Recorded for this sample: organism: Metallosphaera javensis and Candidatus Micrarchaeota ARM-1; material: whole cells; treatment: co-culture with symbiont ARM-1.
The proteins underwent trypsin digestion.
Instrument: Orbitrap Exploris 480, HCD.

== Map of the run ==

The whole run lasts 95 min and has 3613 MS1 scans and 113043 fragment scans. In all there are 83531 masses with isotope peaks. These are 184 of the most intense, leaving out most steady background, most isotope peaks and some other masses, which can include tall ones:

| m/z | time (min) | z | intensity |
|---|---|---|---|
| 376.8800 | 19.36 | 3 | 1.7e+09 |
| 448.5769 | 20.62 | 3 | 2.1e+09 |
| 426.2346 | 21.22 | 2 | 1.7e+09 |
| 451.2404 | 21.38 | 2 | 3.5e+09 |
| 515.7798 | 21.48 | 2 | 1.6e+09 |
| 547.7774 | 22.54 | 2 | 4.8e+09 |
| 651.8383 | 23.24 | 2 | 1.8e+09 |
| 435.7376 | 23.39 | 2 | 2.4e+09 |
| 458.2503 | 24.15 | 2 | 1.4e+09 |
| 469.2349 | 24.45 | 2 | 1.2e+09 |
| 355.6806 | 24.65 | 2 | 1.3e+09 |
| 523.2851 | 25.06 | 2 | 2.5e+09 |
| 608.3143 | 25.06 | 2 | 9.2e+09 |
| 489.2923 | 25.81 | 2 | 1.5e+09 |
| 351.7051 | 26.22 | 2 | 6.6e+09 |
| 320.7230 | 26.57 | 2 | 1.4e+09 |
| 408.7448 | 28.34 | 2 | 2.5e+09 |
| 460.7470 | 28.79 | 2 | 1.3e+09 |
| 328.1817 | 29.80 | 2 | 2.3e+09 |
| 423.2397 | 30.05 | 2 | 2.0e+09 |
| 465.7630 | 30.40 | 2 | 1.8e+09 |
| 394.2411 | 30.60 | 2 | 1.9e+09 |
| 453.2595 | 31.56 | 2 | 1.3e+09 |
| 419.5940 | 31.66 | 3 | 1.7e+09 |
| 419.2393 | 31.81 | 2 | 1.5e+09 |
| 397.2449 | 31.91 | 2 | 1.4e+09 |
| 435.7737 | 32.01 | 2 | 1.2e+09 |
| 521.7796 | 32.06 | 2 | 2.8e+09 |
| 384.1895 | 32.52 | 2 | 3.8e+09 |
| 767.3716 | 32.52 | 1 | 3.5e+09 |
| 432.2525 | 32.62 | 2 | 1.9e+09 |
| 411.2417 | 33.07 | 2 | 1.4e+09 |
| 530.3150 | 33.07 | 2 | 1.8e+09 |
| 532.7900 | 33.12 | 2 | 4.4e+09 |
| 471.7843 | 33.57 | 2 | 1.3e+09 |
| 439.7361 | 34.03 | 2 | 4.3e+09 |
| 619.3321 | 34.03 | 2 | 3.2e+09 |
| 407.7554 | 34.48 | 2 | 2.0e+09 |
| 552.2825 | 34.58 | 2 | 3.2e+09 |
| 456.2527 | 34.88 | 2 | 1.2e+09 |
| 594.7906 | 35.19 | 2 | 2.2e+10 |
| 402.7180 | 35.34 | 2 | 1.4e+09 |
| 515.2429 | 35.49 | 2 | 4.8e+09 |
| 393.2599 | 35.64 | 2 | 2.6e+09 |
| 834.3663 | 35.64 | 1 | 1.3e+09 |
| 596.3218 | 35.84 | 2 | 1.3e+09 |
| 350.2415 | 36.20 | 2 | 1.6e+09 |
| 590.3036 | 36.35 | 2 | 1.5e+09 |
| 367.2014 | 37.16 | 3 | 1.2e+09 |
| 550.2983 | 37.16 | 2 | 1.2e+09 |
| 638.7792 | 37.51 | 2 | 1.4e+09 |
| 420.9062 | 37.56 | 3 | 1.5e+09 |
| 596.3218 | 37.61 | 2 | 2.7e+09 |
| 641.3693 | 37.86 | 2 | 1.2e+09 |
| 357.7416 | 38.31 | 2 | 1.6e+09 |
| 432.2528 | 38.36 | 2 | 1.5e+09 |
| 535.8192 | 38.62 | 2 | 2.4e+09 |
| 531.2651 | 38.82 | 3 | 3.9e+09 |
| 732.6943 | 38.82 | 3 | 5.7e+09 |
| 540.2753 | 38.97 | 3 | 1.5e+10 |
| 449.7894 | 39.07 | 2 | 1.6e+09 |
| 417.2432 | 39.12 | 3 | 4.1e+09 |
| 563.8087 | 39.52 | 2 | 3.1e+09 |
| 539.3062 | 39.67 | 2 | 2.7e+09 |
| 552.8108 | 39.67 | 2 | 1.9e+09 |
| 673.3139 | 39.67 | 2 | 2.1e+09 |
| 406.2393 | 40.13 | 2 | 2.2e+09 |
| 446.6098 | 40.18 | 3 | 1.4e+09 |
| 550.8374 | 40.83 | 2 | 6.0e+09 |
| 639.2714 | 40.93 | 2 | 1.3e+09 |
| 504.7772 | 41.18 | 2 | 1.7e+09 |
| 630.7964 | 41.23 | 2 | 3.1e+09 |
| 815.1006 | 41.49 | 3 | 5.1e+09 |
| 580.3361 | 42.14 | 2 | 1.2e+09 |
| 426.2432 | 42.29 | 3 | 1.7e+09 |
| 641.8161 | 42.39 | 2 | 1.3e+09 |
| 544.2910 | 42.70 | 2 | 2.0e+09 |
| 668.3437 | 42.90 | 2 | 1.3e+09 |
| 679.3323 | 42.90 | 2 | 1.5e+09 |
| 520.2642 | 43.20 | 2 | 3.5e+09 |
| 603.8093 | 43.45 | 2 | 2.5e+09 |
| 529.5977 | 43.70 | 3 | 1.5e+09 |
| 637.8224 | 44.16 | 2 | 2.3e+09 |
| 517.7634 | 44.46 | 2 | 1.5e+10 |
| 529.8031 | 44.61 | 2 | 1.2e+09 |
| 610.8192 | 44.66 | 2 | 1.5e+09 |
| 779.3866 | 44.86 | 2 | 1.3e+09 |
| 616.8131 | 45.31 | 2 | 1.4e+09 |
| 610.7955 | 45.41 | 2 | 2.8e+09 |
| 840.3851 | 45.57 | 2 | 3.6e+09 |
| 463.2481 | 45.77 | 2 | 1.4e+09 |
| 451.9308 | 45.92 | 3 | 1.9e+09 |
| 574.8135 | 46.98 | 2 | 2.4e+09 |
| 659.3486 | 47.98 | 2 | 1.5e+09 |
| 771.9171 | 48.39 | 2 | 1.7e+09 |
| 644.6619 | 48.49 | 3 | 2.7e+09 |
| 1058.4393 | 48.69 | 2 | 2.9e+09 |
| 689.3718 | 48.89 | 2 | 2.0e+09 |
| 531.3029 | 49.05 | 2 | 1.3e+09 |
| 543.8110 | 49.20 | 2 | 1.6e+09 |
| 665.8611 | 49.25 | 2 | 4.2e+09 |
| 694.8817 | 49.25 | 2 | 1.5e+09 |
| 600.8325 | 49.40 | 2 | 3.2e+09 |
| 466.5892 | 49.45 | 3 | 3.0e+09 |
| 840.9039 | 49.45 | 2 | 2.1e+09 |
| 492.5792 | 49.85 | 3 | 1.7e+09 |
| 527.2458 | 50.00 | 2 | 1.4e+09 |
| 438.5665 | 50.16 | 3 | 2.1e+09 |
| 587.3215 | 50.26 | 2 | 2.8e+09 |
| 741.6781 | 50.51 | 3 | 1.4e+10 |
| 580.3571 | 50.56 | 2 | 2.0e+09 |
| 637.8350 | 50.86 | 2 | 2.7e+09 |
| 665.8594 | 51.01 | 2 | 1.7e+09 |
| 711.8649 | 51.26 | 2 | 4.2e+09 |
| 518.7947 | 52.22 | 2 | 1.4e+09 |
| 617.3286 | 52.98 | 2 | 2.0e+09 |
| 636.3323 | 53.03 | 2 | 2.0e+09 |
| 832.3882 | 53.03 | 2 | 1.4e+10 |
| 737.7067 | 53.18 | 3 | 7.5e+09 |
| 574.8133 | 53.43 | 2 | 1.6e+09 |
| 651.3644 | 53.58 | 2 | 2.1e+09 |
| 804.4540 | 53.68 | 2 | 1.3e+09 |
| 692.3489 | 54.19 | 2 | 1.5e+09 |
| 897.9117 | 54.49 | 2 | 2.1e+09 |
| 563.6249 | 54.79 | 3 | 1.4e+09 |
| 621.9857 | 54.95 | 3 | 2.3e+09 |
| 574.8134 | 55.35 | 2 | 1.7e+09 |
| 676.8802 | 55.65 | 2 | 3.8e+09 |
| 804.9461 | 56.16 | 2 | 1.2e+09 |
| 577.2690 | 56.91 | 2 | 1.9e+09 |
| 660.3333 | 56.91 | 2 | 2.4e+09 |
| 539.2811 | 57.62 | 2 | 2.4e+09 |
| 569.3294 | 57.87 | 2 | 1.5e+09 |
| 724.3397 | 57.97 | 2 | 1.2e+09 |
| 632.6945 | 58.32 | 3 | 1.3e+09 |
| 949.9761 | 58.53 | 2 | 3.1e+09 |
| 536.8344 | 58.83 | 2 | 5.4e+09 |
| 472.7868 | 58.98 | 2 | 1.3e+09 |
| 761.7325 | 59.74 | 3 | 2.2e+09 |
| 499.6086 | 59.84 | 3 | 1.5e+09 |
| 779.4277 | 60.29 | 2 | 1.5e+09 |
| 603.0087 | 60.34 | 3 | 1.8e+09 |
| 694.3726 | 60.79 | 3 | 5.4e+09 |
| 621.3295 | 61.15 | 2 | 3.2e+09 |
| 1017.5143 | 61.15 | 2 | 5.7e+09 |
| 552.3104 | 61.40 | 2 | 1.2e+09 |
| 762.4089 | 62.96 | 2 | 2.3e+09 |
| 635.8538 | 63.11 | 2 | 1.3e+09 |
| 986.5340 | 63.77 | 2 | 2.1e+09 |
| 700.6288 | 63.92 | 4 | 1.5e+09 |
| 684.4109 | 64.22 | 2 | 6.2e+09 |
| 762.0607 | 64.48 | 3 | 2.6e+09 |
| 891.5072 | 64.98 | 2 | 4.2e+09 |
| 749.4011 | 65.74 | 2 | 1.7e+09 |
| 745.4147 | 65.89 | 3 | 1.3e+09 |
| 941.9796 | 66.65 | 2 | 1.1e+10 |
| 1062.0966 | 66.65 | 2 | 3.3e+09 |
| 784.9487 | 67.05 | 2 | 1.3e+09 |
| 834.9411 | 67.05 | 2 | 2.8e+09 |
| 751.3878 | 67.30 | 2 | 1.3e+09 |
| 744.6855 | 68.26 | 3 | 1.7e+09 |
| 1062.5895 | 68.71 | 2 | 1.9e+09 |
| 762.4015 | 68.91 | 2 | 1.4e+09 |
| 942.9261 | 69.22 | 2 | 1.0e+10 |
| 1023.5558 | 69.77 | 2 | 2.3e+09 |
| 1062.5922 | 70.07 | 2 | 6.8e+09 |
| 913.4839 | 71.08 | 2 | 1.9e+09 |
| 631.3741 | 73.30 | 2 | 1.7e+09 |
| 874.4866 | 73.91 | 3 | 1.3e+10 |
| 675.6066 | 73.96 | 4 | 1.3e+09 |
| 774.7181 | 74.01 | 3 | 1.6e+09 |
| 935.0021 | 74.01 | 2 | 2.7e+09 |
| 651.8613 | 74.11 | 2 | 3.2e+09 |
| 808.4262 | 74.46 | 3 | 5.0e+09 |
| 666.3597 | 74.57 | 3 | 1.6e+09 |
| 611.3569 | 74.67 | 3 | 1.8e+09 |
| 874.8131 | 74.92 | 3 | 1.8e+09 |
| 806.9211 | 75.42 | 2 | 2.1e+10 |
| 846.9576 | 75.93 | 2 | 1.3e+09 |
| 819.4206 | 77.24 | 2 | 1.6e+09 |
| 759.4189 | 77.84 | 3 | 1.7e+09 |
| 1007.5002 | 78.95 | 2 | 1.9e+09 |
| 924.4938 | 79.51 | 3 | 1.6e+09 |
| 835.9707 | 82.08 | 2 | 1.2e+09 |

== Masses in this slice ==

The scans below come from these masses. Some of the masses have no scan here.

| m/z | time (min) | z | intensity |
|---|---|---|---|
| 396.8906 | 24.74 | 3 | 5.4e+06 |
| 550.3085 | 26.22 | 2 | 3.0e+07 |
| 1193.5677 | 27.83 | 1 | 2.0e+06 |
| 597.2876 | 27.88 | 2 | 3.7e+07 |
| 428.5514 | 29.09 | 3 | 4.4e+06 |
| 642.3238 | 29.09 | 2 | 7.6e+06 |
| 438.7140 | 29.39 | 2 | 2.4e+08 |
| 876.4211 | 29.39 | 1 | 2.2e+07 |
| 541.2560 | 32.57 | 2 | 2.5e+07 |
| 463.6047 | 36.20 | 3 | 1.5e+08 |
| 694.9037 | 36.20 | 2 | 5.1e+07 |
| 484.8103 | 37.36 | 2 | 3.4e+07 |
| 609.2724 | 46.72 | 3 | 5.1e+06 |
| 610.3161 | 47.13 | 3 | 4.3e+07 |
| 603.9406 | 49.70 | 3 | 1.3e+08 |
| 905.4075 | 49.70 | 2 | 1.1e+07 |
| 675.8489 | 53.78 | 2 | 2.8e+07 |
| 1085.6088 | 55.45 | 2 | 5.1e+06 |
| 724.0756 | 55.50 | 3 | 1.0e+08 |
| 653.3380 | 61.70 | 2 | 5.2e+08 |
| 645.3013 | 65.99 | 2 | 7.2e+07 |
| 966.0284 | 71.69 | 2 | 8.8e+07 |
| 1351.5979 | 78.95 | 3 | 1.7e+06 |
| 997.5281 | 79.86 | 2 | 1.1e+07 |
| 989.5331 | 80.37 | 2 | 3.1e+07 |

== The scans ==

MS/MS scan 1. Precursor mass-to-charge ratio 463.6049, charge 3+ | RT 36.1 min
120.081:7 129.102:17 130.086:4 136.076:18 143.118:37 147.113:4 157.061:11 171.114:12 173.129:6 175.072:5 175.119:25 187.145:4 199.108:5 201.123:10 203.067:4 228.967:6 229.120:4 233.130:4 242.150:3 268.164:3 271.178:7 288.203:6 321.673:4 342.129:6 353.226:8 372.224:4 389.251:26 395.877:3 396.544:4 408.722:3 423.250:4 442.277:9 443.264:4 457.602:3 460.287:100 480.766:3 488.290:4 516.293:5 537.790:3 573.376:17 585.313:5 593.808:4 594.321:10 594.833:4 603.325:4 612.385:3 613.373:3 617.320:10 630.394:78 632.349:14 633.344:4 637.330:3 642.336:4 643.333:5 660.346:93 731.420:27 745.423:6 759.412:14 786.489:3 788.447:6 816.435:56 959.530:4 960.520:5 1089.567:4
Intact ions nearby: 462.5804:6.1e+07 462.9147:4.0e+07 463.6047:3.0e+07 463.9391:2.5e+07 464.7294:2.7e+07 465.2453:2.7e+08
Peptide matches:
- RPVYSGVGIATLR, probability 0.99
Matched peaks: 175.119 is y(1) +R, 288.203 is y(2) +L, 389.251 is y(3) +T, 460.287 is y(4) +A, 573.376 is y(5) +I, 630.394 is y(6) +G, 786.489 is y(8) +GV, 353.226 is b(3) +RPV, 516.293 is b(4) +Y, 603.325 is b(5) +S, 660.346 is b(6) +G, 759.412 is b(7) +V, 816.435 is b(8) +G, 408.722 is b(8)^2, 271.178 is y(2)-NH3, 372.224 is y(3)-NH3, 442.277 is y(4)-H2O, 443.264 is y(4)-NH3, 612.385 is y(6)-H2O, 613.373 is y(6)-NH3, 585.313 is b(5)-H2O, 642.336 is b(6)-H2O, 321.673 is b(6)-H2O^2, 632.349 is a(6), 731.420 is a(7), 457.602 is precursor-H2O^3, 143.118 is int(GI-CO), 171.114 is int(GI), 242.150 is int(GIA), 136.076 is imm. Y

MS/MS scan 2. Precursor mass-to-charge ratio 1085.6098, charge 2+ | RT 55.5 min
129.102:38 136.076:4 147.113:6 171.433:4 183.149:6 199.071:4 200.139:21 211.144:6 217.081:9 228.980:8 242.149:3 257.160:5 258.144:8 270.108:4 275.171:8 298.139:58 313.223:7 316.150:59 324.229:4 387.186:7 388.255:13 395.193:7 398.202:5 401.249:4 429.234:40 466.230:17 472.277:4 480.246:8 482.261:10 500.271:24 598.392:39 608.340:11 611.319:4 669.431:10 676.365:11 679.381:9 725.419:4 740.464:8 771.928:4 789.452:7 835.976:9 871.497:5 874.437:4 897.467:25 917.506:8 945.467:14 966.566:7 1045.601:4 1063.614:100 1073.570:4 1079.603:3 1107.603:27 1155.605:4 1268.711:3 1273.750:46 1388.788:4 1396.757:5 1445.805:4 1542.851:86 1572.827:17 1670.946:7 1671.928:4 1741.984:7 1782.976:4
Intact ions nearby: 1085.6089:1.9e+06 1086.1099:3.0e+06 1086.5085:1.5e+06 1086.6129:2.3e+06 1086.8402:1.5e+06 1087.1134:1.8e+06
Peptide matches:
- DTVIAKPGDPIPPEAAPILQK, probability 0.99
Matched peaks: 147.113 is y(1) +K, 275.171 is y(2) +Q, 388.255 is y(3) +L, 598.392 is y(5) +PI, 669.431 is y(6) +A, 740.464 is y(7) +A, 966.566 is y(9) +PE, 1063.614 is y(10) +P, 1273.750 is y(12) +PI, 1388.788 is y(13) +D, 1445.805 is y(14) +G, 1542.851 is y(15) +P, 771.928 is y(15)^2, 1670.946 is y(16) +K, 835.976 is y(16)^2, 1741.984 is y(17) +A, 871.497 is y(17)^2, 217.081 is b(2) +DT, 316.150 is b(3) +V, 429.234 is b(4) +I, 500.271 is b(5) +A, 725.419 is b(7) +KP, 897.467 is b(9) +GD, 1107.603 is b(11) +PI, 1572.827 is b(16), 1782.976 is b(18) +PI, 129.102 is y(1)-H2O, 257.160 is y(2)-H2O, 258.144 is y(2)-NH3, 1045.601 is y(10)-H2O, 199.071 is b(2)-H2O, 298.139 is b(3)-H2O, 482.261 is b(5)-H2O, 472.277 is a(5), 1079.603 is a(11), 183.149 is int(PI-CO), 200.139 is int(AK), 211.144 is int(PI), 242.149 is int(LQ), 270.108 is int(PGD), 313.223 is int(IAK), 324.229 is int(PIL), 395.193 is int(PPEA), 398.202 is int(KPGD), 466.230 is int(PPEAA), 480.246 is int(PGDPI)

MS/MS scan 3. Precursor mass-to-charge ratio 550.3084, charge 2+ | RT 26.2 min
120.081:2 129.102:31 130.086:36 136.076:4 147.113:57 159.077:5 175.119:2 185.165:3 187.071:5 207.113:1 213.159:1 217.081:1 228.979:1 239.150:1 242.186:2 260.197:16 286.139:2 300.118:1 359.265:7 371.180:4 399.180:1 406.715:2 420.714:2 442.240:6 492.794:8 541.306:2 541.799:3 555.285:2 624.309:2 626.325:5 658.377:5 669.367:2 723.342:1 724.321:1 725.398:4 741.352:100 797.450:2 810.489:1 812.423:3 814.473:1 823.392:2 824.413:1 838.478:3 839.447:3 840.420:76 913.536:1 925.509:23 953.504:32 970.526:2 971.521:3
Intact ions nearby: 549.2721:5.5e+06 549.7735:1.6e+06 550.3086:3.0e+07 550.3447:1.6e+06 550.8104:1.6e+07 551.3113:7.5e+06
Peptide matches:
- DAVRPSDVIK, probability 0.99
Matched peaks: 147.113 is y(1) +K, 260.197 is y(2) +I, 359.265 is y(3) +V, 658.377 is y(6) +PSD, 814.473 is y(7) +R, 492.794 is y(9)^2 +AV, 187.071 is b(2) +DA, 286.139 is b(3) +V, 442.240 is b(4) +R, 626.325 is b(6) +PS, 741.352 is b(7) +D, 371.180 is b(7)^2, 840.420 is b(8) +V, 420.714 is b(8)^2, 953.504 is b(9) +I, 129.102 is y(1)-H2O, 130.086 is y(1)-NH3, 242.186 is y(2)-H2O, 797.450 is y(7)-NH3, 723.342 is b(7)-H2O, 724.321 is b(7)-NH3, 823.392 is b(8)-NH3, 159.077 is a(2), 812.423 is a(8), 925.509 is a(9), 541.306 is precursor-H2O^2, 541.799 is precursor-NH3^2, 185.165 is int(VI-CO), 213.159 is int(VI), 300.118 is int(PSD)

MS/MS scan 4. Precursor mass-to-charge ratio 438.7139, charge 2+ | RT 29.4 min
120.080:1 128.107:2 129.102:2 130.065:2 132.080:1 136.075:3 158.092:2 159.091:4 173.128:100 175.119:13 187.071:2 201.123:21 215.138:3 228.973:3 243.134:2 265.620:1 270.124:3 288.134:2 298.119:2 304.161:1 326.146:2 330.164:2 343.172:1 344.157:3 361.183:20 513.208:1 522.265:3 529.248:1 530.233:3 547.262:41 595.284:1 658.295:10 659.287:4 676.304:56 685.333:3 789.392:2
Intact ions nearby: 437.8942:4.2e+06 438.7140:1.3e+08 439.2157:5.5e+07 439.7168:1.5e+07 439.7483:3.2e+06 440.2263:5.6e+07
Peptide matches:
- SLEWGER, probability 0.99
Matched peaks: 175.119 is y(1) +R, 304.161 is y(2) +E, 361.183 is y(3) +G, 547.262 is y(4) +W, 676.304 is y(5) +E, 789.392 is y(6) +L, 201.123 is b(2) +SL, 330.164 is b(3) +E, 158.092 is y(1)-NH3, 343.172 is y(3)-H2O, 344.157 is y(3)-NH3, 529.248 is y(4)-H2O, 530.233 is y(4)-NH3, 265.620 is y(4)-NH3^2, 658.295 is y(5)-H2O, 173.128 is a(2), 187.071 is int(GE), 215.138 is int(LE-CO), 243.134 is int(LE), 159.091 is imm. W

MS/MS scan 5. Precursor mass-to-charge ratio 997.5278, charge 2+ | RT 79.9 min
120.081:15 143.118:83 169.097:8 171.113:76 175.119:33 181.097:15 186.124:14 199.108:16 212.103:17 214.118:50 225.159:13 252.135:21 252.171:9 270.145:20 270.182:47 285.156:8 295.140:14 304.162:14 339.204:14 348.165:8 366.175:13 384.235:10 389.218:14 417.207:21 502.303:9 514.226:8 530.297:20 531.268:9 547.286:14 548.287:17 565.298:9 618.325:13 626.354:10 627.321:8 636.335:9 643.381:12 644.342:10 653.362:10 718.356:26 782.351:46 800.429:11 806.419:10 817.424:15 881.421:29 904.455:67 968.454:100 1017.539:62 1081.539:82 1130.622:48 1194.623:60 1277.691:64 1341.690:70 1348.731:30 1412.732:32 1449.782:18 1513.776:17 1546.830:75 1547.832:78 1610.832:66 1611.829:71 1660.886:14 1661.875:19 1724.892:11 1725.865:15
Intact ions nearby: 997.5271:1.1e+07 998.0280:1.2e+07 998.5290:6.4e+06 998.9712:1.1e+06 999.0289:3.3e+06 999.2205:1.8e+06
Peptide matches:
- GIVNPTAFLLSVSM[+15.9949]MLER, probability 0.95
Matched peaks: 175.119 is y(1) +R, 304.162 is y(2) +E, 548.287 is y(4) +ML, 782.351 is y(6) +SM[+15.9949], 881.421 is y(7) +V, 968.454 is y(8) +S, 1081.539 is y(9) +L, 1194.623 is y(10) +L, 1341.690 is y(11) +F, 1412.732 is y(12) +A, 1513.776 is y(13) +T, 1610.832 is y(14) +P, 171.113 is b(2) +GI, 270.182 is b(3) +V, 653.362 is b(7), 800.429 is b(8) +F, 718.356 is y(6)-CH4SO, 817.424 is y(7)-CH4SO, 904.455 is y(8)-CH4SO, 1017.539 is y(9)-CH4SO, 1130.622 is y(10)-CH4SO, 1277.691 is y(11)-CH4SO, 1348.731 is y(12)-CH4SO, 1449.782 is y(13)-CH4SO, 1546.830 is y(14)-CH4SO, 252.171 is b(3)-H2O, 565.298 is b(6)-NH3, 636.335 is b(7)-NH3, 143.118 is a(2), 181.097 is int(PT-H2O), 186.124 is int(VN-CO), 199.108 is int(PT), 212.103 is int(NP), 214.118 is int(VN), 252.135 is int(PTA-H2O), 270.145 is int(PTA), 530.297 is int(PTAFL), 643.381 is int(PTAFLL), 120.081 is imm. F, 1547.832 is y(14)-CH4SO 13C, 1611.829 is y(14) 13C

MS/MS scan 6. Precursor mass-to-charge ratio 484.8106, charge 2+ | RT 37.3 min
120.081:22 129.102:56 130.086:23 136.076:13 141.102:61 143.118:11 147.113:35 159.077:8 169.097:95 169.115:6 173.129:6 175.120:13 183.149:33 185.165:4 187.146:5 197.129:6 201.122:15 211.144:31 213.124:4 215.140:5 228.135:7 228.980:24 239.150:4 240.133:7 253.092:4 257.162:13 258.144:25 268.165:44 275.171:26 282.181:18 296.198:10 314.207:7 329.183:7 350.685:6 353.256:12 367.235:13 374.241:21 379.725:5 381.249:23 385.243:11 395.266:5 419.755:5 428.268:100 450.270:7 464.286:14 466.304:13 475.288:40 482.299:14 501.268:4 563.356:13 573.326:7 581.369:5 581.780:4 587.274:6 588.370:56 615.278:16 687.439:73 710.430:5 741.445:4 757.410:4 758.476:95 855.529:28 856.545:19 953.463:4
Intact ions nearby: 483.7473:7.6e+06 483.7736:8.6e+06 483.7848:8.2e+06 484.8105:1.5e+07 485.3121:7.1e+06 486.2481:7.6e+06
Peptide matches:
- LPAVITVQK, probability 0.99
Matched peaks: 147.113 is y(1) +K, 275.171 is y(2) +Q, 374.241 is y(3) +V, 475.288 is y(4) +T, 588.370 is y(5) +I, 687.439 is y(6) +V, 758.476 is y(7) +A, 855.529 is y(8) +P, 428.268 is y(8)^2, 211.144 is b(2) +LP, 282.181 is b(3) +A, 381.249 is b(4) +V, 129.102 is y(1)-H2O, 130.086 is y(1)-NH3, 257.162 is y(2)-H2O, 258.144 is y(2)-NH3, 741.445 is y(7)-NH3, 419.755 is y(8)-NH3^2, 183.149 is a(2), 353.256 is a(4), 141.102 is int(PA-CO), 169.097 is int(PA), 173.129 is int(TV-CO), 187.146 is int(IT-CO), 197.129 is int(IT-H2O), 201.122 is int(TV), 215.140 is int(IT), 228.135 is int(VQ), 268.165 is int(PAV), 296.198 is int(VIT-H2O), 314.207 is int(VIT), 329.183 is int(TVQ), 385.243 is int(AVIT), 482.299 is int(PAVIT), 581.369 is int(PAVITV)

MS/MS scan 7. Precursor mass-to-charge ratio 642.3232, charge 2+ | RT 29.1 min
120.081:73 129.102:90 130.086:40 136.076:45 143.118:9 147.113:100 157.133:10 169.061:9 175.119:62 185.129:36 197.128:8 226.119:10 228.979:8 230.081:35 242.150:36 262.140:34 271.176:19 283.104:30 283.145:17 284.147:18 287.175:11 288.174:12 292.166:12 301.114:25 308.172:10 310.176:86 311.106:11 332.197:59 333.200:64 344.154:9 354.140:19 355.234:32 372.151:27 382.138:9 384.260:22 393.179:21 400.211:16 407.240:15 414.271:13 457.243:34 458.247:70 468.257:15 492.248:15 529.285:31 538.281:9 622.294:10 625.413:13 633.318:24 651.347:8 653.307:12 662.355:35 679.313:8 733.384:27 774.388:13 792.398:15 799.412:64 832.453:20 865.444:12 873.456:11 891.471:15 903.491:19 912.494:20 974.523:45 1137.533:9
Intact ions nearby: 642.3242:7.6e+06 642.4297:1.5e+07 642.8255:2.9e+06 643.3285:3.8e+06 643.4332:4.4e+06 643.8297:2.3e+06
Peptide matches:
- EGNAIHGLVMDK, probability 0.99
Matched peaks: 147.113 is y(1) +K, 262.140 is y(2) +D, 393.179 is y(3) +M, 492.248 is y(4) +V, 662.355 is y(6) +GL, 799.412 is y(7) +H, 400.211 is y(7)^2, 912.494 is y(8) +I, 301.114 is b(3) +EGN, 372.151 is b(4) +A, 622.294 is b(6) +IH, 679.313 is b(7) +G, 792.398 is b(8) +L, 891.471 is b(9) +V, 1137.533 is b(11) +MD, 129.102 is y(1)-H2O, 130.086 is y(1)-NH3, 169.061 is b(2)-H2O, 283.104 is b(3)-H2O, 354.140 is b(4)-H2O, 774.388 is b(8)-H2O, 873.456 is b(9)-H2O, 344.154 is a(4), 633.318 is precursor-H2O^2, 308.172 is int(IHG), 407.240 is int(HGLV)

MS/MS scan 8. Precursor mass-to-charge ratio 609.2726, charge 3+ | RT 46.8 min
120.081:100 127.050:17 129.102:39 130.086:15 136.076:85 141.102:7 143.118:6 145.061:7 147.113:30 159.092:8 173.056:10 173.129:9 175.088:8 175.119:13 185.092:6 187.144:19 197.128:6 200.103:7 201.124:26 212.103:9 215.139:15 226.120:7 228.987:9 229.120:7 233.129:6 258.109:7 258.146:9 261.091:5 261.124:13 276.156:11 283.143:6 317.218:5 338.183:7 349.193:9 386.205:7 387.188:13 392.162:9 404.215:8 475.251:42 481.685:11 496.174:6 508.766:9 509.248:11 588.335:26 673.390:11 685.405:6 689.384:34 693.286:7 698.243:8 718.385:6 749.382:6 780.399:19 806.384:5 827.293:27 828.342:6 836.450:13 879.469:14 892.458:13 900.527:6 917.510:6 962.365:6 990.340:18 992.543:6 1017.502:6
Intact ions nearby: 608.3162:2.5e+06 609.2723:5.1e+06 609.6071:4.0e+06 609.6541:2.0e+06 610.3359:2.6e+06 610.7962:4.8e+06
Peptide matches:
- GDEGHW[+15.9949]EYFTLAQEK, probability 0.70
Matched peaks: 147.113 is y(1) +K, 276.156 is y(2) +E, 404.215 is y(3) +Q, 475.251 is y(4) +A, 588.335 is y(5) +L, 689.384 is y(6) +T, 836.450 is y(7) +F, 173.056 is b(2) +GD, 496.174 is b(5) +EGH, 698.243 is b(6) +W[+15.9949], 827.293 is b(7) +E, 129.102 is y(1)-H2O, 130.086 is y(1)-NH3, 258.146 is y(2)-H2O, 386.205 is y(3)-H2O, 387.188 is y(3)-NH3, 229.120 is y(4)-H2O^2, 145.061 is a(2), 187.144 is int(TL-CO), 197.128 is int(TL-H2O), 200.103 is int(AQ), 215.139 is int(TL), 258.109 is int(QE), 120.081 is imm. F, 136.076 is imm. Y, 159.092 is imm. W

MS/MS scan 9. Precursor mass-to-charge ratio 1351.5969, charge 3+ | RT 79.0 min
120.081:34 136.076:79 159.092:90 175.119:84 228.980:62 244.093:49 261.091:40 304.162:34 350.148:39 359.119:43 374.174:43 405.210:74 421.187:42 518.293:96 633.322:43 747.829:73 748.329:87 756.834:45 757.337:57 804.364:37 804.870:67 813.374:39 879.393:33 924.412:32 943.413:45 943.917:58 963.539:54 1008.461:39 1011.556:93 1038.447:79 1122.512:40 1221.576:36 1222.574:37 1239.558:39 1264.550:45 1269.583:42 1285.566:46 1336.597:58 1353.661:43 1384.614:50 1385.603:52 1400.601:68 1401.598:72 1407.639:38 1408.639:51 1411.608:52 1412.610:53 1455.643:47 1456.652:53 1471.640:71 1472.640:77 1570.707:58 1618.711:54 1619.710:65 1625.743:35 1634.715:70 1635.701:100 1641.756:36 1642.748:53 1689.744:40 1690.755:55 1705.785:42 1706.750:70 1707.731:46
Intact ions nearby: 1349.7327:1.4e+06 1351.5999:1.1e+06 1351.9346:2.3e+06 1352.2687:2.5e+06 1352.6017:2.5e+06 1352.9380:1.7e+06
Peptide matches:
- NEDIDVTHNPEFTLMELYWAYADYNDIM[+15.9949]DLTER, probability 0.98
Matched peaks: 175.119 is y(1) +R, 304.162 is y(2) +E, 405.210 is y(3) +T, 518.293 is y(4) +L, 633.322 is y(5) +D, 1008.461 is y(8) +DIM[+15.9949], 1122.512 is y(9) +N, 1285.566 is y(10) +Y, 1400.601 is y(11) +D, 1471.640 is y(12) +A, 1634.715 is y(13) +Y, 244.093 is b(2) +NE, 359.119 is b(3) +D, 924.412 is b(8), 1038.447 is b(9) +N, 1264.550 is b(11) +PE, 1411.608 is b(12) +F, 756.834 is b(13)^2 +T, 1625.743 is b(14) +L, 813.374 is b(14)^2, 943.413 is b(16)^2 +ME, 1384.614 is b(23)^2, 1221.576 is y(10)-CH4SO, 1336.597 is y(11)-CH4SO, 1407.639 is y(12)-CH4SO, 1570.707 is y(13)-CH4SO, 747.829 is b(13)-H2O^2, 748.329 is b(13)-NH3^2, 804.364 is b(14)-H2O^2, 804.870 is b(14)-NH3^2, 261.091 is int(ME), 350.148 is int(YW), 374.174 is int(PEF), 421.187 is int(YWA), 120.081 is imm. F, 136.076 is imm. Y, 159.092 is imm. W, 757.337 is b(13)^2 13C, 943.917 is b(16)^2 13C, 1222.574 is y(10)-CH4SO 13C, 1401.598 is y(11) 13C, 1408.639 is y(12)-CH4SO 13C, 1412.610 is b(12) 13C, 1472.640 is y(12) 13C

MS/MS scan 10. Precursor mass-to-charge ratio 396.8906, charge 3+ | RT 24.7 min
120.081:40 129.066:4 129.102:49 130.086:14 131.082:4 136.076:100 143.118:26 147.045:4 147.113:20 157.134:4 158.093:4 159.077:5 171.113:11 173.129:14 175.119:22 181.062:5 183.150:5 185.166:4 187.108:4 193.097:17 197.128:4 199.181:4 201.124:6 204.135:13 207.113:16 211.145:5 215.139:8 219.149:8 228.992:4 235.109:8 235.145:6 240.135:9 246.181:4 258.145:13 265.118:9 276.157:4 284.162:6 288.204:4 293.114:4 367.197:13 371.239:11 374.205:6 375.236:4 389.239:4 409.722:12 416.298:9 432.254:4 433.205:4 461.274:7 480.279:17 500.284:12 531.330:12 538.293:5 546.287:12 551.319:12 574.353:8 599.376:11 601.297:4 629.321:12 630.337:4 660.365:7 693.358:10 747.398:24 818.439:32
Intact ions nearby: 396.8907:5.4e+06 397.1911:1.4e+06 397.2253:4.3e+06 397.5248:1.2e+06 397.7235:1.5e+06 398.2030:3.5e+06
Peptide matches:
- LSGIASEDKIR, probability 0.99
Matched peaks: 175.119 is y(1) +R, 288.204 is y(2) +I, 416.298 is y(3) +K, 531.330 is y(4) +D, 660.365 is y(5) +E, 747.398 is y(6) +S, 374.205 is y(6)^2, 818.439 is y(7) +A, 409.722 is y(7)^2, 538.293 is y(10)^2 +SGI, 201.124 is b(2) +LS, 258.145 is b(3) +G, 158.093 is y(1)-NH3, 240.135 is b(3)-H2O, 173.129 is a(2)

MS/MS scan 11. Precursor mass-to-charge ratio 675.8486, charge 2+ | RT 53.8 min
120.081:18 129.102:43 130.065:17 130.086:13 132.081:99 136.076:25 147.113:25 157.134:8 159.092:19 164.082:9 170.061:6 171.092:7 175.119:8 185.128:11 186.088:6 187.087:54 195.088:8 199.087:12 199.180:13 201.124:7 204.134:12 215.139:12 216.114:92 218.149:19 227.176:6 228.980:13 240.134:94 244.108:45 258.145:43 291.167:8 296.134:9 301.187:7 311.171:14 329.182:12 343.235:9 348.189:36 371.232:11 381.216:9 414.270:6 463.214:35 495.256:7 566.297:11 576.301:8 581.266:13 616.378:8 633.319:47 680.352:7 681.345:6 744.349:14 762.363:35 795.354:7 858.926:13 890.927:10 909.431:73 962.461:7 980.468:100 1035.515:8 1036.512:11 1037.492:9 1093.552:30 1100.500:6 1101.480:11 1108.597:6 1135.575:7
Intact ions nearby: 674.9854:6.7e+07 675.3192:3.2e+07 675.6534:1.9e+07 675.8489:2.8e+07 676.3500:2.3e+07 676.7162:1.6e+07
Peptide matches:
- GSIIAFEGIDGSGK, probability 0.99
Matched peaks: 147.113 is y(1) +K, 204.134 is y(2) +G, 291.167 is y(3) +S, 348.189 is y(4) +G, 463.214 is y(5) +D, 576.301 is y(6) +I, 633.319 is y(7) +G, 762.363 is y(8) +E, 909.431 is y(9) +F, 980.468 is y(10) +A, 1093.552 is y(11) +I, 258.145 is b(3) +GSI, 371.232 is b(4) +I, 129.102 is y(1)-H2O, 130.086 is y(1)-NH3, 744.349 is y(8)-H2O, 962.461 is y(10)-H2O, 240.134 is b(3)-H2O, 343.235 is a(4), 157.134 is int(IA-CO), 185.128 is int(IA), 199.180 is int(II-CO), 201.124 is int(SI), 227.176 is int(II), 120.081 is imm. F

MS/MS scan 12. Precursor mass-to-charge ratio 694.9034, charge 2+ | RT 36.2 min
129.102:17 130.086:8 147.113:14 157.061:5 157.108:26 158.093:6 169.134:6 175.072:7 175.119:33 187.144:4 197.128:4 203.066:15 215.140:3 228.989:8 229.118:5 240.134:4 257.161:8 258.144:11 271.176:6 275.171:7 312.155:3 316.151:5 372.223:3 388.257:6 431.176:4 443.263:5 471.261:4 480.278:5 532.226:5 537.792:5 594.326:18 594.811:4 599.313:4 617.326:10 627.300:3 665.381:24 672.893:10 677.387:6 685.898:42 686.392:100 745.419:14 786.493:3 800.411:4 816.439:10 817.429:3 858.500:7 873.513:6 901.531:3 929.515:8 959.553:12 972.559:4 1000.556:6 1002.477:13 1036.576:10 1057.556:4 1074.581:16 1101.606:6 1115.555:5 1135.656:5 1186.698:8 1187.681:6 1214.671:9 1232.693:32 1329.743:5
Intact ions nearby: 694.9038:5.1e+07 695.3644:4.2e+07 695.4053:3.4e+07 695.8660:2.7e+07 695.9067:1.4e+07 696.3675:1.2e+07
Same neutral mass as scan 1, in a different charge state and at about the same time. Recurring here: scan 1's b(8), y(1) and y(8).
Peptide matches:
- RPVYSGVGIATLR, probability 0.99
Matched peaks: 175.119 is y(1) +R, 786.493 is y(8), 873.513 is y(9) +S, 1036.576 is y(10) +Y, 1135.656 is y(11) +V, 1232.693 is y(12) +P, 816.439 is b(8), 929.515 is b(9) +I, 1000.556 is b(10) +A, 1101.606 is b(11) +T, 1214.671 is b(12) +L, 157.108 is y(1)-H2O, 158.093 is y(1)-NH3, 271.176 is y(2)-NH3, 372.223 is y(3)-NH3, 443.263 is y(4)-NH3, 901.531 is a(9), 972.559 is a(10), 1186.698 is a(12), 685.898 is precursor-H2O^2, 686.392 is precursor-NH3^2, 169.134 is int(PV-CO), 187.144 is int(TL-CO), 197.128 is int(PV), 215.140 is int(TL)

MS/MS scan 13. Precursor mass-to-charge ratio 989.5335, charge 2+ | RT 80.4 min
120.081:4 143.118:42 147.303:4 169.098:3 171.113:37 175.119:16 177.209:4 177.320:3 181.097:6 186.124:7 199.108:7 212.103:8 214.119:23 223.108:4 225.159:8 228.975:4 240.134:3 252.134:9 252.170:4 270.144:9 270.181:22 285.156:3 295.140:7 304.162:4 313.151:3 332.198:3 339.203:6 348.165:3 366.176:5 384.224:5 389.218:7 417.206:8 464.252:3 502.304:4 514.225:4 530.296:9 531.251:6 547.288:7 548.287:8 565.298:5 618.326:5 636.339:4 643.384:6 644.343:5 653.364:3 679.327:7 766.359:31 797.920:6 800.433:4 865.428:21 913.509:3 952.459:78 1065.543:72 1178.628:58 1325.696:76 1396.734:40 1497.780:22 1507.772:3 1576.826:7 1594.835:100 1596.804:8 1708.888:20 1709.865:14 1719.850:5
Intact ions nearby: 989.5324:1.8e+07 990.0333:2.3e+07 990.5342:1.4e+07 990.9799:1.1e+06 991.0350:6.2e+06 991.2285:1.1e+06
Relative to scan 5, the neutral mass is about 15.99 Da lighter. Recurring here: scan 5's b(2), b(3), b(7), b(8), y(1), y(2) and y(4). Moved by the same mass: that scan's y(6) to 766.359, y(7) to 865.428, y(8) to 952.459, y(9) to 1065.543, y(10) to 1178.628.
Peptide matches:
- GIVNPTAFLLSVSMMLER, probability 0.90
Matched peaks: 175.119 is y(1) +R, 304.162 is y(2) +E, 548.287 is y(4) +ML, 679.327 is y(5) +M, 766.359 is y(6) +S, 865.428 is y(7) +V, 952.459 is y(8) +S, 1065.543 is y(9) +L, 1178.628 is y(10) +L, 1325.696 is y(11) +F, 1396.734 is y(12) +A, 1497.780 is y(13) +T, 1594.835 is y(14) +P, 797.920 is y(14)^2, 1708.888 is y(15) +N, 171.113 is b(2) +GI, 270.181 is b(3) +V, 384.224 is b(4) +N, 653.364 is b(7) +PTA, 800.433 is b(8) +F, 913.509 is b(9) +L, 1576.826 is y(14)-H2O, 252.170 is b(3)-H2O, 464.252 is b(5)-NH3, 565.298 is b(6)-NH3, 636.339 is b(7)-NH3, 143.118 is a(2), 181.097 is int(PT-H2O), 186.124 is int(VN-CO), 199.108 is int(PT), 212.103 is int(NP), 214.119 is int(VN), 252.134 is int(PTA-H2O), 270.144 is int(PTA), 295.140 is int(NPT-H2O), 313.151 is int(NPT), 332.198 is int(AFL), 530.296 is int(PTAFL), 643.384 is int(PTAFLL), 120.081 is imm. F

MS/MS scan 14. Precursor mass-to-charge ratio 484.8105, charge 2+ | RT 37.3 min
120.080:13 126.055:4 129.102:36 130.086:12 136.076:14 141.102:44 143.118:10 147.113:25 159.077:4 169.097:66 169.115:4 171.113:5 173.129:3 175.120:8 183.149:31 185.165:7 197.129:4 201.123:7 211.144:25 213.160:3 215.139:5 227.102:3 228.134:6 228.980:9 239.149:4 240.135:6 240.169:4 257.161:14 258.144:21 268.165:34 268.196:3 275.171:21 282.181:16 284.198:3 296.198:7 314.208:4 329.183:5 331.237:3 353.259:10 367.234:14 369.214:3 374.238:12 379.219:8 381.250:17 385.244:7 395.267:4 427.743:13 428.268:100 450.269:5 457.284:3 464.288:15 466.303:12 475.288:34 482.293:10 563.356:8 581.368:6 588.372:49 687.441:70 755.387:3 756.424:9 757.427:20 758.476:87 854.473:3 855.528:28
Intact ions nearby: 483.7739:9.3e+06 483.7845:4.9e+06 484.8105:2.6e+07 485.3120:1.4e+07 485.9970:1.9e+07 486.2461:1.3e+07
Same precursor as scan 6 and at about the same time. Recurring here: that scan's y(2), y(3), y(4), y(5), y(6), y(7), y(8) and y(8)^2.
Peptide matches:
- LPAVITVQK, probability 0.99
Matched peaks: 147.113 is y(1) +K, 275.171 is y(2) +Q, 374.238 is y(3) +V, 475.288 is y(4) +T, 588.372 is y(5) +I, 687.441 is y(6) +V, 758.476 is y(7) +A, 855.528 is y(8) +P, 428.268 is y(8)^2, 211.144 is b(2) +LP, 282.181 is b(3) +A, 381.250 is b(4) +V, 129.102 is y(1)-H2O, 130.086 is y(1)-NH3, 257.161 is y(2)-H2O, 258.144 is y(2)-NH3, 183.149 is a(2), 141.102 is int(PA-CO), 143.118 is int(AV-CO), 169.097 is int(PA), 171.113 is int(AV), 173.129 is int(TV-CO), 185.165 is int(VI-CO), 197.129 is int(IT-H2O), 201.123 is int(TV), 213.160 is int(VI), 215.139 is int(IT), 228.134 is int(VQ), 268.165 is int(PAV), 284.198 is int(AVI), 296.198 is int(VIT-H2O), 314.208 is int(VIT), 329.183 is int(TVQ), 385.244 is int(AVIT), 581.368 is int(PAVITV)

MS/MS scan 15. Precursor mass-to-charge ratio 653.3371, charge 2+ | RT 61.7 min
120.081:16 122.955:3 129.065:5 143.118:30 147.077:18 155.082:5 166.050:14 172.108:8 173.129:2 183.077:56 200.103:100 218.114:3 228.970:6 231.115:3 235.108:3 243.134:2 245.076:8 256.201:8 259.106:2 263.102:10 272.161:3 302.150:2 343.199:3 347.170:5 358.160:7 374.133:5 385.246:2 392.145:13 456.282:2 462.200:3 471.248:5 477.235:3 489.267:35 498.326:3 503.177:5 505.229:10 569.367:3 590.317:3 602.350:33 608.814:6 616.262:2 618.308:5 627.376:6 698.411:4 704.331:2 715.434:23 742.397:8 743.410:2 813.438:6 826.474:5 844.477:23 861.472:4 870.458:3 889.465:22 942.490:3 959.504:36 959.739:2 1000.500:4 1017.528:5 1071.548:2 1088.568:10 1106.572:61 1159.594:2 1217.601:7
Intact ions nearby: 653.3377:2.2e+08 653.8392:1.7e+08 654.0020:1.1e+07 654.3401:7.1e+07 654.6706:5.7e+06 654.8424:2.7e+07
Peptide matches:
- AQFDELLK[+14.0157]EAGA, probability 0.65
- AQFDELLKE[+14.0157]AGA, probability 0.20
Positional isomers that this scan does not fully resolve.
Matched peaks for the first candidate: 147.077 is y(2) +GA, 218.114 is y(3) +A, 489.267 is y(5) +K[+14.0157]E, 602.350 is y(6) +L, 715.434 is y(7) +L, 844.477 is y(8) +E, 1106.572 is y(10) +FD, 200.103 is b(2) +AQ, 347.170 is b(3) +F, 462.200 is b(4) +D, 704.331 is b(6) +EL, 1088.568 is b(9) +LK[+14.0157]E, 1159.594 is b(10) +A, 608.814 is b(11)^2 +G, 129.065 is y(2)-H2O, 698.411 is y(7)-NH3, 826.474 is y(8)-H2O, 1217.601 is y(11)-NH3, 183.077 is b(2)-NH3, 942.490 is b(8)-NH3, 172.108 is a(2), 235.108 is int(FD-CO), 243.134 is int(EL), 245.076 is int(DE), 256.201 is int(LK[+14.0157]), 263.102 is int(FD), 272.161 is int(K[+14.0157]E), 343.199 is int(K[+14.0157]EA), 358.160 is int(DEL), 374.133 is int(FDE-H2O), 385.246 is int(LK[+14.0157]E), 392.145 is int(FDE), 456.282 is int(LK[+14.0157]EA), 471.248 is int(DELL), 498.326 is int(ELLK[+14.0157]), 505.229 is int(FDEL), 120.081 is imm. F

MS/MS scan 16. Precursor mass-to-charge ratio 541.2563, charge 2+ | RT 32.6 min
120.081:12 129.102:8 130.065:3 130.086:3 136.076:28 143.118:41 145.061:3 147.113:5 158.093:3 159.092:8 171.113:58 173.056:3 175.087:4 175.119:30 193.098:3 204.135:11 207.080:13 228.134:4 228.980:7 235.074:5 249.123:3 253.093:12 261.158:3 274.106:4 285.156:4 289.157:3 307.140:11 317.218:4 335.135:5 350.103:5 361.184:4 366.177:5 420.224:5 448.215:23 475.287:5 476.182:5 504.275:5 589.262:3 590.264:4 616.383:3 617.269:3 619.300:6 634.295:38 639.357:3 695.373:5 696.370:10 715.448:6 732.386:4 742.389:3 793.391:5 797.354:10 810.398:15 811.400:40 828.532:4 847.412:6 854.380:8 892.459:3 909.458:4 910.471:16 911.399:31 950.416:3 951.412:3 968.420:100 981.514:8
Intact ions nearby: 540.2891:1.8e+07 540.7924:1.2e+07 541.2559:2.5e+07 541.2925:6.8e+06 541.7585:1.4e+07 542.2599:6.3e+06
Peptide matches:
- IGGGYWSADR, probability 0.99
Matched peaks: 175.119 is y(1) +R, 361.184 is y(3) +AD, 797.354 is y(6) +YWS, 854.380 is y(7) +G, 911.399 is y(8) +G, 968.420 is y(9) +G, 171.113 is b(2) +IG, 228.134 is b(3) +G, 285.156 is b(4) +G, 448.215 is b(5) +Y, 634.295 is b(6) +W, 158.093 is y(1)-NH3, 617.269 is y(5)-NH3, 950.416 is y(9)-H2O, 143.118 is a(2), 420.224 is a(5), 335.135 is int(GGGY), 136.076 is imm. Y, 159.092 is imm. W, 951.412 is y(9)-H2O 13C

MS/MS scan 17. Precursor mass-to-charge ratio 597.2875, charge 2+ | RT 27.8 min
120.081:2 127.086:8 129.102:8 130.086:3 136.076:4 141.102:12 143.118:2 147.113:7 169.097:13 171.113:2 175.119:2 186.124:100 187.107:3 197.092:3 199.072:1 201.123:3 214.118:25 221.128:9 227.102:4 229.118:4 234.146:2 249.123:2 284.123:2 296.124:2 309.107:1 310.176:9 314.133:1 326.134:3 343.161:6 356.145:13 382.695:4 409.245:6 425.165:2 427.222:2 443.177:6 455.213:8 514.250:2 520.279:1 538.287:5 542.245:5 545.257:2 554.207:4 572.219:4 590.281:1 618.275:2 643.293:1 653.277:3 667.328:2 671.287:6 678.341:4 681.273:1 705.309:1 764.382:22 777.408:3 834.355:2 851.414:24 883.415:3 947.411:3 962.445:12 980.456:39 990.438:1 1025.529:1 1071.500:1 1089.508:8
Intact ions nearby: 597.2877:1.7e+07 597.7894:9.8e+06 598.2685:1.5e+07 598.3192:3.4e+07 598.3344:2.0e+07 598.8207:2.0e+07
Peptide matches:
- NVESPEEVYK, probability 0.99
Matched peaks: 147.113 is y(1) +K, 310.176 is y(2) +Y, 409.245 is y(3) +V, 538.287 is y(4) +E, 667.328 is y(5) +E, 764.382 is y(6) +P, 382.695 is y(6)^2, 851.414 is y(7) +S, 980.456 is y(8) +E, 214.118 is b(2) +NV, 343.161 is b(3) +E, 129.102 is y(1)-H2O, 130.086 is y(1)-NH3, 520.279 is y(4)-H2O, 962.445 is y(8)-H2O, 197.092 is b(2)-NH3, 326.134 is b(3)-NH3, 186.124 is a(2), 201.123 is int(VE-CO), 227.102 is int(PE), 229.118 is int(VE), 296.124 is int(ESP-H2O), 314.133 is int(ESP), 356.145 is int(PEE), 443.177 is int(ESPE), 455.213 is int(PEEV), 618.275 is int(PEEVY), 136.076 is imm. Y

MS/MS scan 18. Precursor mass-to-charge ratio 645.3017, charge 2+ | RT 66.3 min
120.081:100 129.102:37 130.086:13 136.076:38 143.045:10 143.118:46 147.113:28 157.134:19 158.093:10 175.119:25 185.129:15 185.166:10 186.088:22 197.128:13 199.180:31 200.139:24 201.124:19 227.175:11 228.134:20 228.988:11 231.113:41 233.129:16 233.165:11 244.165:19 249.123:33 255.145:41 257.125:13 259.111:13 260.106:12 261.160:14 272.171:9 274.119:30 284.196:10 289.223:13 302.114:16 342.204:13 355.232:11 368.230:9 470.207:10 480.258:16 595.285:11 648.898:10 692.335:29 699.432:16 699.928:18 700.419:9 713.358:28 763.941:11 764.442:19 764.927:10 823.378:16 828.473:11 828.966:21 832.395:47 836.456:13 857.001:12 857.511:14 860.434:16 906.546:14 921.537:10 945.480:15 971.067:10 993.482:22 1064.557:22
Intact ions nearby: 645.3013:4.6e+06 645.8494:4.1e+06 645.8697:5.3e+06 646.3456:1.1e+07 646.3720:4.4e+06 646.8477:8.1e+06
Peptide matches:
- DWQFPEGWPK, probability 0.98
Matched peaks: 147.113 is y(1) +K, 244.165 is y(2) +P, 713.358 is y(6), 860.434 is y(7) +F, 302.114 is b(2) +DW, 129.102 is y(1)-H2O, 130.086 is y(1)-NH3, 274.119 is a(2), 120.081 is imm. F

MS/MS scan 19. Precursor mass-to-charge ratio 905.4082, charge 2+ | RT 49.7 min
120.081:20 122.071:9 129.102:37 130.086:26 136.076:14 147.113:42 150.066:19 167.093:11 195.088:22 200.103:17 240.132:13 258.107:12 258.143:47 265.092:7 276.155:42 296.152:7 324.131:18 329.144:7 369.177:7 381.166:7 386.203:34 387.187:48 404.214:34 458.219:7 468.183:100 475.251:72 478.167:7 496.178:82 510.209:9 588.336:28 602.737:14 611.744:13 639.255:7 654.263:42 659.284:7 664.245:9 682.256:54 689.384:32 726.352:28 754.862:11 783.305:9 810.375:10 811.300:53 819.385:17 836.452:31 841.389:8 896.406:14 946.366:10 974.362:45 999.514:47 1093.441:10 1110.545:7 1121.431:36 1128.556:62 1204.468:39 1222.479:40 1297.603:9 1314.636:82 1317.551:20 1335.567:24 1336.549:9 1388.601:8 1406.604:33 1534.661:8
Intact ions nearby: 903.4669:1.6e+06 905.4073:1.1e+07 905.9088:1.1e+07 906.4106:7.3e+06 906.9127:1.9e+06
Peptide matches:
- GDEGHWEYFTLAQEK, probability 0.99
Matched peaks: 147.113 is y(1) +K, 276.155 is y(2) +E, 404.214 is y(3) +Q, 475.251 is y(4) +A, 588.336 is y(5) +L, 689.384 is y(6) +T, 836.452 is y(7) +F, 999.514 is y(8) +Y, 1128.556 is y(9) +E, 1314.636 is y(10) +W, 726.352 is y(11)^2 +H, 754.862 is y(12)^2 +G, 819.385 is y(13)^2 +E, 496.178 is b(5), 682.256 is b(6) +W, 811.300 is b(7) +E, 974.362 is b(8) +Y, 1121.431 is b(9) +F, 1222.479 is b(10) +T, 611.744 is b(10)^2, 1335.567 is b(11) +L, 1406.604 is b(12) +A, 1534.661 is b(13) +Q, 129.102 is y(1)-H2O, 130.086 is y(1)-NH3, 258.143 is y(2)-H2O, 386.203 is y(3)-H2O, 387.187 is y(3)-NH3, 458.219 is y(4)-NH3, 1110.545 is y(9)-H2O, 1297.603 is y(10)-NH3, 810.375 is y(13)-H2O^2, 478.167 is b(5)-H2O, 664.245 is b(6)-H2O, 1204.468 is b(10)-H2O, 602.737 is b(10)-H2O^2, 1317.551 is b(11)-H2O, 659.284 is b(11)-H2O^2, 1388.601 is b(12)-H2O, 468.183 is a(5), 654.263 is a(6), 783.305 is a(7), 946.366 is a(8), 1093.441 is a(9), 896.406 is precursor-H2O^2, 167.093 is int(GH-CO), 195.088 is int(GH), 200.103 is int(AQ), 258.107 is int(QE), 324.131 is int(EGH), 329.144 is int(AQE), 381.166 is int(GHW), 510.209 is int(EGHW), 120.081 is imm. F, 136.076 is imm. Y

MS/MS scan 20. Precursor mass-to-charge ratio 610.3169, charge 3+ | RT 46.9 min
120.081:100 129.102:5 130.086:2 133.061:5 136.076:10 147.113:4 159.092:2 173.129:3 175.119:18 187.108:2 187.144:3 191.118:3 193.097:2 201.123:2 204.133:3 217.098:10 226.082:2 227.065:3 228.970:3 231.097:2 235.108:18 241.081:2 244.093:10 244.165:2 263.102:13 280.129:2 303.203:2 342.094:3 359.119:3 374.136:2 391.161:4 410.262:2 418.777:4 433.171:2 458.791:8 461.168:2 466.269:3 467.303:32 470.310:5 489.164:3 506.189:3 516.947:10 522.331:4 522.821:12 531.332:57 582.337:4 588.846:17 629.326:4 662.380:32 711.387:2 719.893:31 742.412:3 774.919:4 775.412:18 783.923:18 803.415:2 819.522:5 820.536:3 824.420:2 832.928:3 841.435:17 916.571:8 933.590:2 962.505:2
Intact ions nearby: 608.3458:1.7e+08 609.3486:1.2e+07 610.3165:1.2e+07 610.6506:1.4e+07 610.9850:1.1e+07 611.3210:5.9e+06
Peptide matches:
- FDQDFDQPPLRPVVR, probability 0.99
Matched peaks: 175.119 is y(1) +R, 470.310 is y(4) +PVV, 418.777 is y(7)^2 +PLR, 467.303 is y(8)^2 +P, 531.332 is y(9)^2 +Q, 588.846 is y(10)^2 +D, 662.380 is y(11)^2 +F, 719.893 is y(12)^2 +D, 783.923 is y(13)^2 +Q, 841.435 is y(14)^2 +D, 263.102 is b(2) +FD, 391.161 is b(3) +Q, 506.189 is b(4) +D, 819.522 is y(7)-NH3, 410.262 is y(7)-NH3^2, 916.571 is y(8)-NH3, 458.791 is y(8)-NH3^2, 522.821 is y(9)-NH3^2, 711.387 is y(12)-NH3^2, 774.919 is y(13)-H2O^2, 775.412 is y(13)-NH3^2, 832.928 is y(14)-NH3^2, 374.136 is b(3)-NH3, 489.164 is b(4)-NH3, 235.108 is a(2), 244.093 is int(DQ), 359.119 is int(DQD), 120.081 is imm. F

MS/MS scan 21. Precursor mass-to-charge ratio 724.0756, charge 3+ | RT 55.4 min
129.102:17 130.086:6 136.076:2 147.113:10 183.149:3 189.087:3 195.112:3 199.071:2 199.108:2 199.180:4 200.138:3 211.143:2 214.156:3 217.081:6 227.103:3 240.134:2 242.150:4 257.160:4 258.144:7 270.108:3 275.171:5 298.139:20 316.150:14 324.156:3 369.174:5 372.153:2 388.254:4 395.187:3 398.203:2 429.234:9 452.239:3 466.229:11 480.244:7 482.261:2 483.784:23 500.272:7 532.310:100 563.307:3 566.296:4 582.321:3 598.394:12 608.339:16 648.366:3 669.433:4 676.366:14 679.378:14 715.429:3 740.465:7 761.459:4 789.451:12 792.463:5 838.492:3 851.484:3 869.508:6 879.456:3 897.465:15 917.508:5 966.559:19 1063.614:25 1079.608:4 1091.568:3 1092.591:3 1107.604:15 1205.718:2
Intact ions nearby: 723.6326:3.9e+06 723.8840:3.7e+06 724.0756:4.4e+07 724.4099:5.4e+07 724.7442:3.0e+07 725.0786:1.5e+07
The same neutral mass as scan 2, at another charge and at about the same time. Recurring here: that scan's y(1), y(2), y(3), y(5), y(6), y(7), y(9) and y(10).
Peptide matches:
- DTVIAKPGDPIPPEAAPILQK, probability 0.99
Matched peaks: 147.113 is y(1) +K, 275.171 is y(2) +Q, 388.254 is y(3) +L, 598.394 is y(5) +PI, 669.433 is y(6) +A, 740.465 is y(7) +A, 869.508 is y(8) +E, 966.559 is y(9) +P, 483.784 is y(9)^2, 1063.614 is y(10) +P, 532.310 is y(10)^2, 217.081 is b(2) +DT, 316.150 is b(3) +V, 429.234 is b(4) +I, 500.272 is b(5) +A, 897.465 is b(9), 1107.604 is b(11) +PI, 129.102 is y(1)-H2O, 130.086 is y(1)-NH3, 257.160 is y(2)-H2O, 258.144 is y(2)-NH3, 199.071 is b(2)-H2O, 298.139 is b(3)-H2O, 482.261 is b(5)-H2O, 879.456 is b(9)-H2O, 189.087 is a(2), 1079.608 is a(11), 183.149 is int(PI-CO), 195.112 is int(PP), 199.108 is int(PE-CO), 200.138 is int(AK), 211.143 is int(PI), 214.156 is int(LQ-CO), 227.103 is int(PE), 240.134 is int(AAP), 242.150 is int(LQ), 270.108 is int(PGD), 324.156 is int(PPE), 369.174 is int(PEAA), 398.203 is int(KPGD), 466.229 is int(PPEAA), 480.244 is int(PGDPI)

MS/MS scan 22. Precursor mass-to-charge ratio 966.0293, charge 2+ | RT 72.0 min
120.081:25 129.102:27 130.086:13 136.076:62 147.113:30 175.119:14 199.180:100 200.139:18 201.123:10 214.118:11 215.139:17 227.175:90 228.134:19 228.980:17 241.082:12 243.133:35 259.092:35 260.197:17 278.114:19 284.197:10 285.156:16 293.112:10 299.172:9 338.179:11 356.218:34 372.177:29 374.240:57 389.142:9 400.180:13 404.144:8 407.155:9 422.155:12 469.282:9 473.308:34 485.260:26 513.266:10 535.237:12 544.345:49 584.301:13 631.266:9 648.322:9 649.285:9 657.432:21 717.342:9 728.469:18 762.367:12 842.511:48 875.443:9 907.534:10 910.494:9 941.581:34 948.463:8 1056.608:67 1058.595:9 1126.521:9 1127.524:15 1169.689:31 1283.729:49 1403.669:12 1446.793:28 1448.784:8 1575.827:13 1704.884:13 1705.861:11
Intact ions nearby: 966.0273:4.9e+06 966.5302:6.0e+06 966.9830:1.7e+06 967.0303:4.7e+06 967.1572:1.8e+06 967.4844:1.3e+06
Peptide matches: no reliable match

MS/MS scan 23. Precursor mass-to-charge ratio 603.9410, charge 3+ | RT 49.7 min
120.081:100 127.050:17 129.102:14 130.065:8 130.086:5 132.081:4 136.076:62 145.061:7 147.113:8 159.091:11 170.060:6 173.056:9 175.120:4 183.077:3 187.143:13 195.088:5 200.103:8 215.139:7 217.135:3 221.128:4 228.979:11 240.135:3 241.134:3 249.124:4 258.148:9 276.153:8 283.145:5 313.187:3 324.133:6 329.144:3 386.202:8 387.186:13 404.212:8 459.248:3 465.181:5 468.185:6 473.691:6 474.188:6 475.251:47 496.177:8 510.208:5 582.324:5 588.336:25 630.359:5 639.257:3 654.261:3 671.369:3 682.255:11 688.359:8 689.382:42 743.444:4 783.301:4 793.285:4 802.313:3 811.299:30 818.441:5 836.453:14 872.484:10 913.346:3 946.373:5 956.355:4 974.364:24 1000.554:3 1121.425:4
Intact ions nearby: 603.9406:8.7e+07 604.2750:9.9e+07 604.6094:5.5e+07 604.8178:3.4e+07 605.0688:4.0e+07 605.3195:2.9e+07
Same neutral mass as scan 19, at another charge and at about the same time. The peaks in common include scan 19's b(9), y(1), y(2), y(3), y(4), y(5), y(6) and y(7).
Peptide matches:
- GDEGHWEYFTLAQEK, probability 0.99
Matched peaks: 147.113 is y(1) +K, 276.153 is y(2) +E, 404.212 is y(3) +Q, 475.251 is y(4) +A, 588.336 is y(5) +L, 689.382 is y(6) +T, 836.453 is y(7) +F, 173.056 is b(2) +GD, 496.177 is b(5) +EGH, 682.255 is b(6) +W, 811.299 is b(7) +E, 974.364 is b(8) +Y, 1121.425 is b(9) +F, 129.102 is y(1)-H2O, 130.086 is y(1)-NH3, 258.148 is y(2)-H2O, 386.202 is y(3)-H2O, 387.186 is y(3)-NH3, 671.369 is y(6)-H2O, 818.441 is y(7)-H2O, 793.285 is b(7)-H2O, 956.355 is b(8)-H2O, 145.061 is a(2), 468.185 is a(5), 654.261 is a(6), 783.301 is a(7), 946.373 is a(8), 187.143 is int(TL-CO), 195.088 is int(GH), 200.103 is int(AQ), 215.139 is int(TL), 221.128 is int(FT-CO), 249.124 is int(FT), 313.187 is int(LAQ), 329.144 is int(AQE), 510.208 is int(EGHW), 120.081 is imm. F, 136.076 is imm. Y, 159.091 is imm. W

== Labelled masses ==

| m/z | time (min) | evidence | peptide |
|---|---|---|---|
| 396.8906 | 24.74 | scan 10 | LSGIASEDKIR |
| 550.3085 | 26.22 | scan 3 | DAVRPSDVIK |
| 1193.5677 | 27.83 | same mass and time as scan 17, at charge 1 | NVESPEEVYK |
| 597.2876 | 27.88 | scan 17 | NVESPEEVYK |
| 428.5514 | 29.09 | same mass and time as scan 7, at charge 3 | EGNAIHGLVMDK |
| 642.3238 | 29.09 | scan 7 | EGNAIHGLVMDK |
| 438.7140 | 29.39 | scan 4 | SLEWGER |
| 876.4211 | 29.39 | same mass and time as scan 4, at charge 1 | SLEWGER |
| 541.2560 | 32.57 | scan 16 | IGGGYWSADR |
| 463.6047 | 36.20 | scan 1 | RPVYSGVGIATLR |
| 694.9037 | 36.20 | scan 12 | RPVYSGVGIATLR |
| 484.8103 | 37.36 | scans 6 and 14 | LPAVITVQK |
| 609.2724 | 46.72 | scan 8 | GDEGHW[+15.9949]EYFTLAQEK (uncertain) |
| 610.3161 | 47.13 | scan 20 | FDQDFDQPPLRPVVR |
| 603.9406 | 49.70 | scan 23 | GDEGHWEYFTLAQEK |
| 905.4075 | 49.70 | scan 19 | GDEGHWEYFTLAQEK |
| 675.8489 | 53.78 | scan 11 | GSIIAFEGIDGSGK |
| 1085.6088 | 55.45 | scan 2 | DTVIAKPGDPIPPEAAPILQK |
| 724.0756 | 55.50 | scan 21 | DTVIAKPGDPIPPEAAPILQK |
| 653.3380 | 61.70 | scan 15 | AQFDELLK[+14.0157]EAGA (site uncertain) |
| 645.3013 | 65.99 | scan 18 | DWQFPEGWPK |
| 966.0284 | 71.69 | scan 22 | no label |
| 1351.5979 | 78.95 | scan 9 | NEDIDVTHNPEFTLMELYWAYADYNDIM[+15.9949]DLTER |
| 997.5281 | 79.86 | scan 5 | GIVNPTAFLLSVSM[+15.9949]MLER |
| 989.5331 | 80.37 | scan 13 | GIVNPTAFLLSVSMMLER |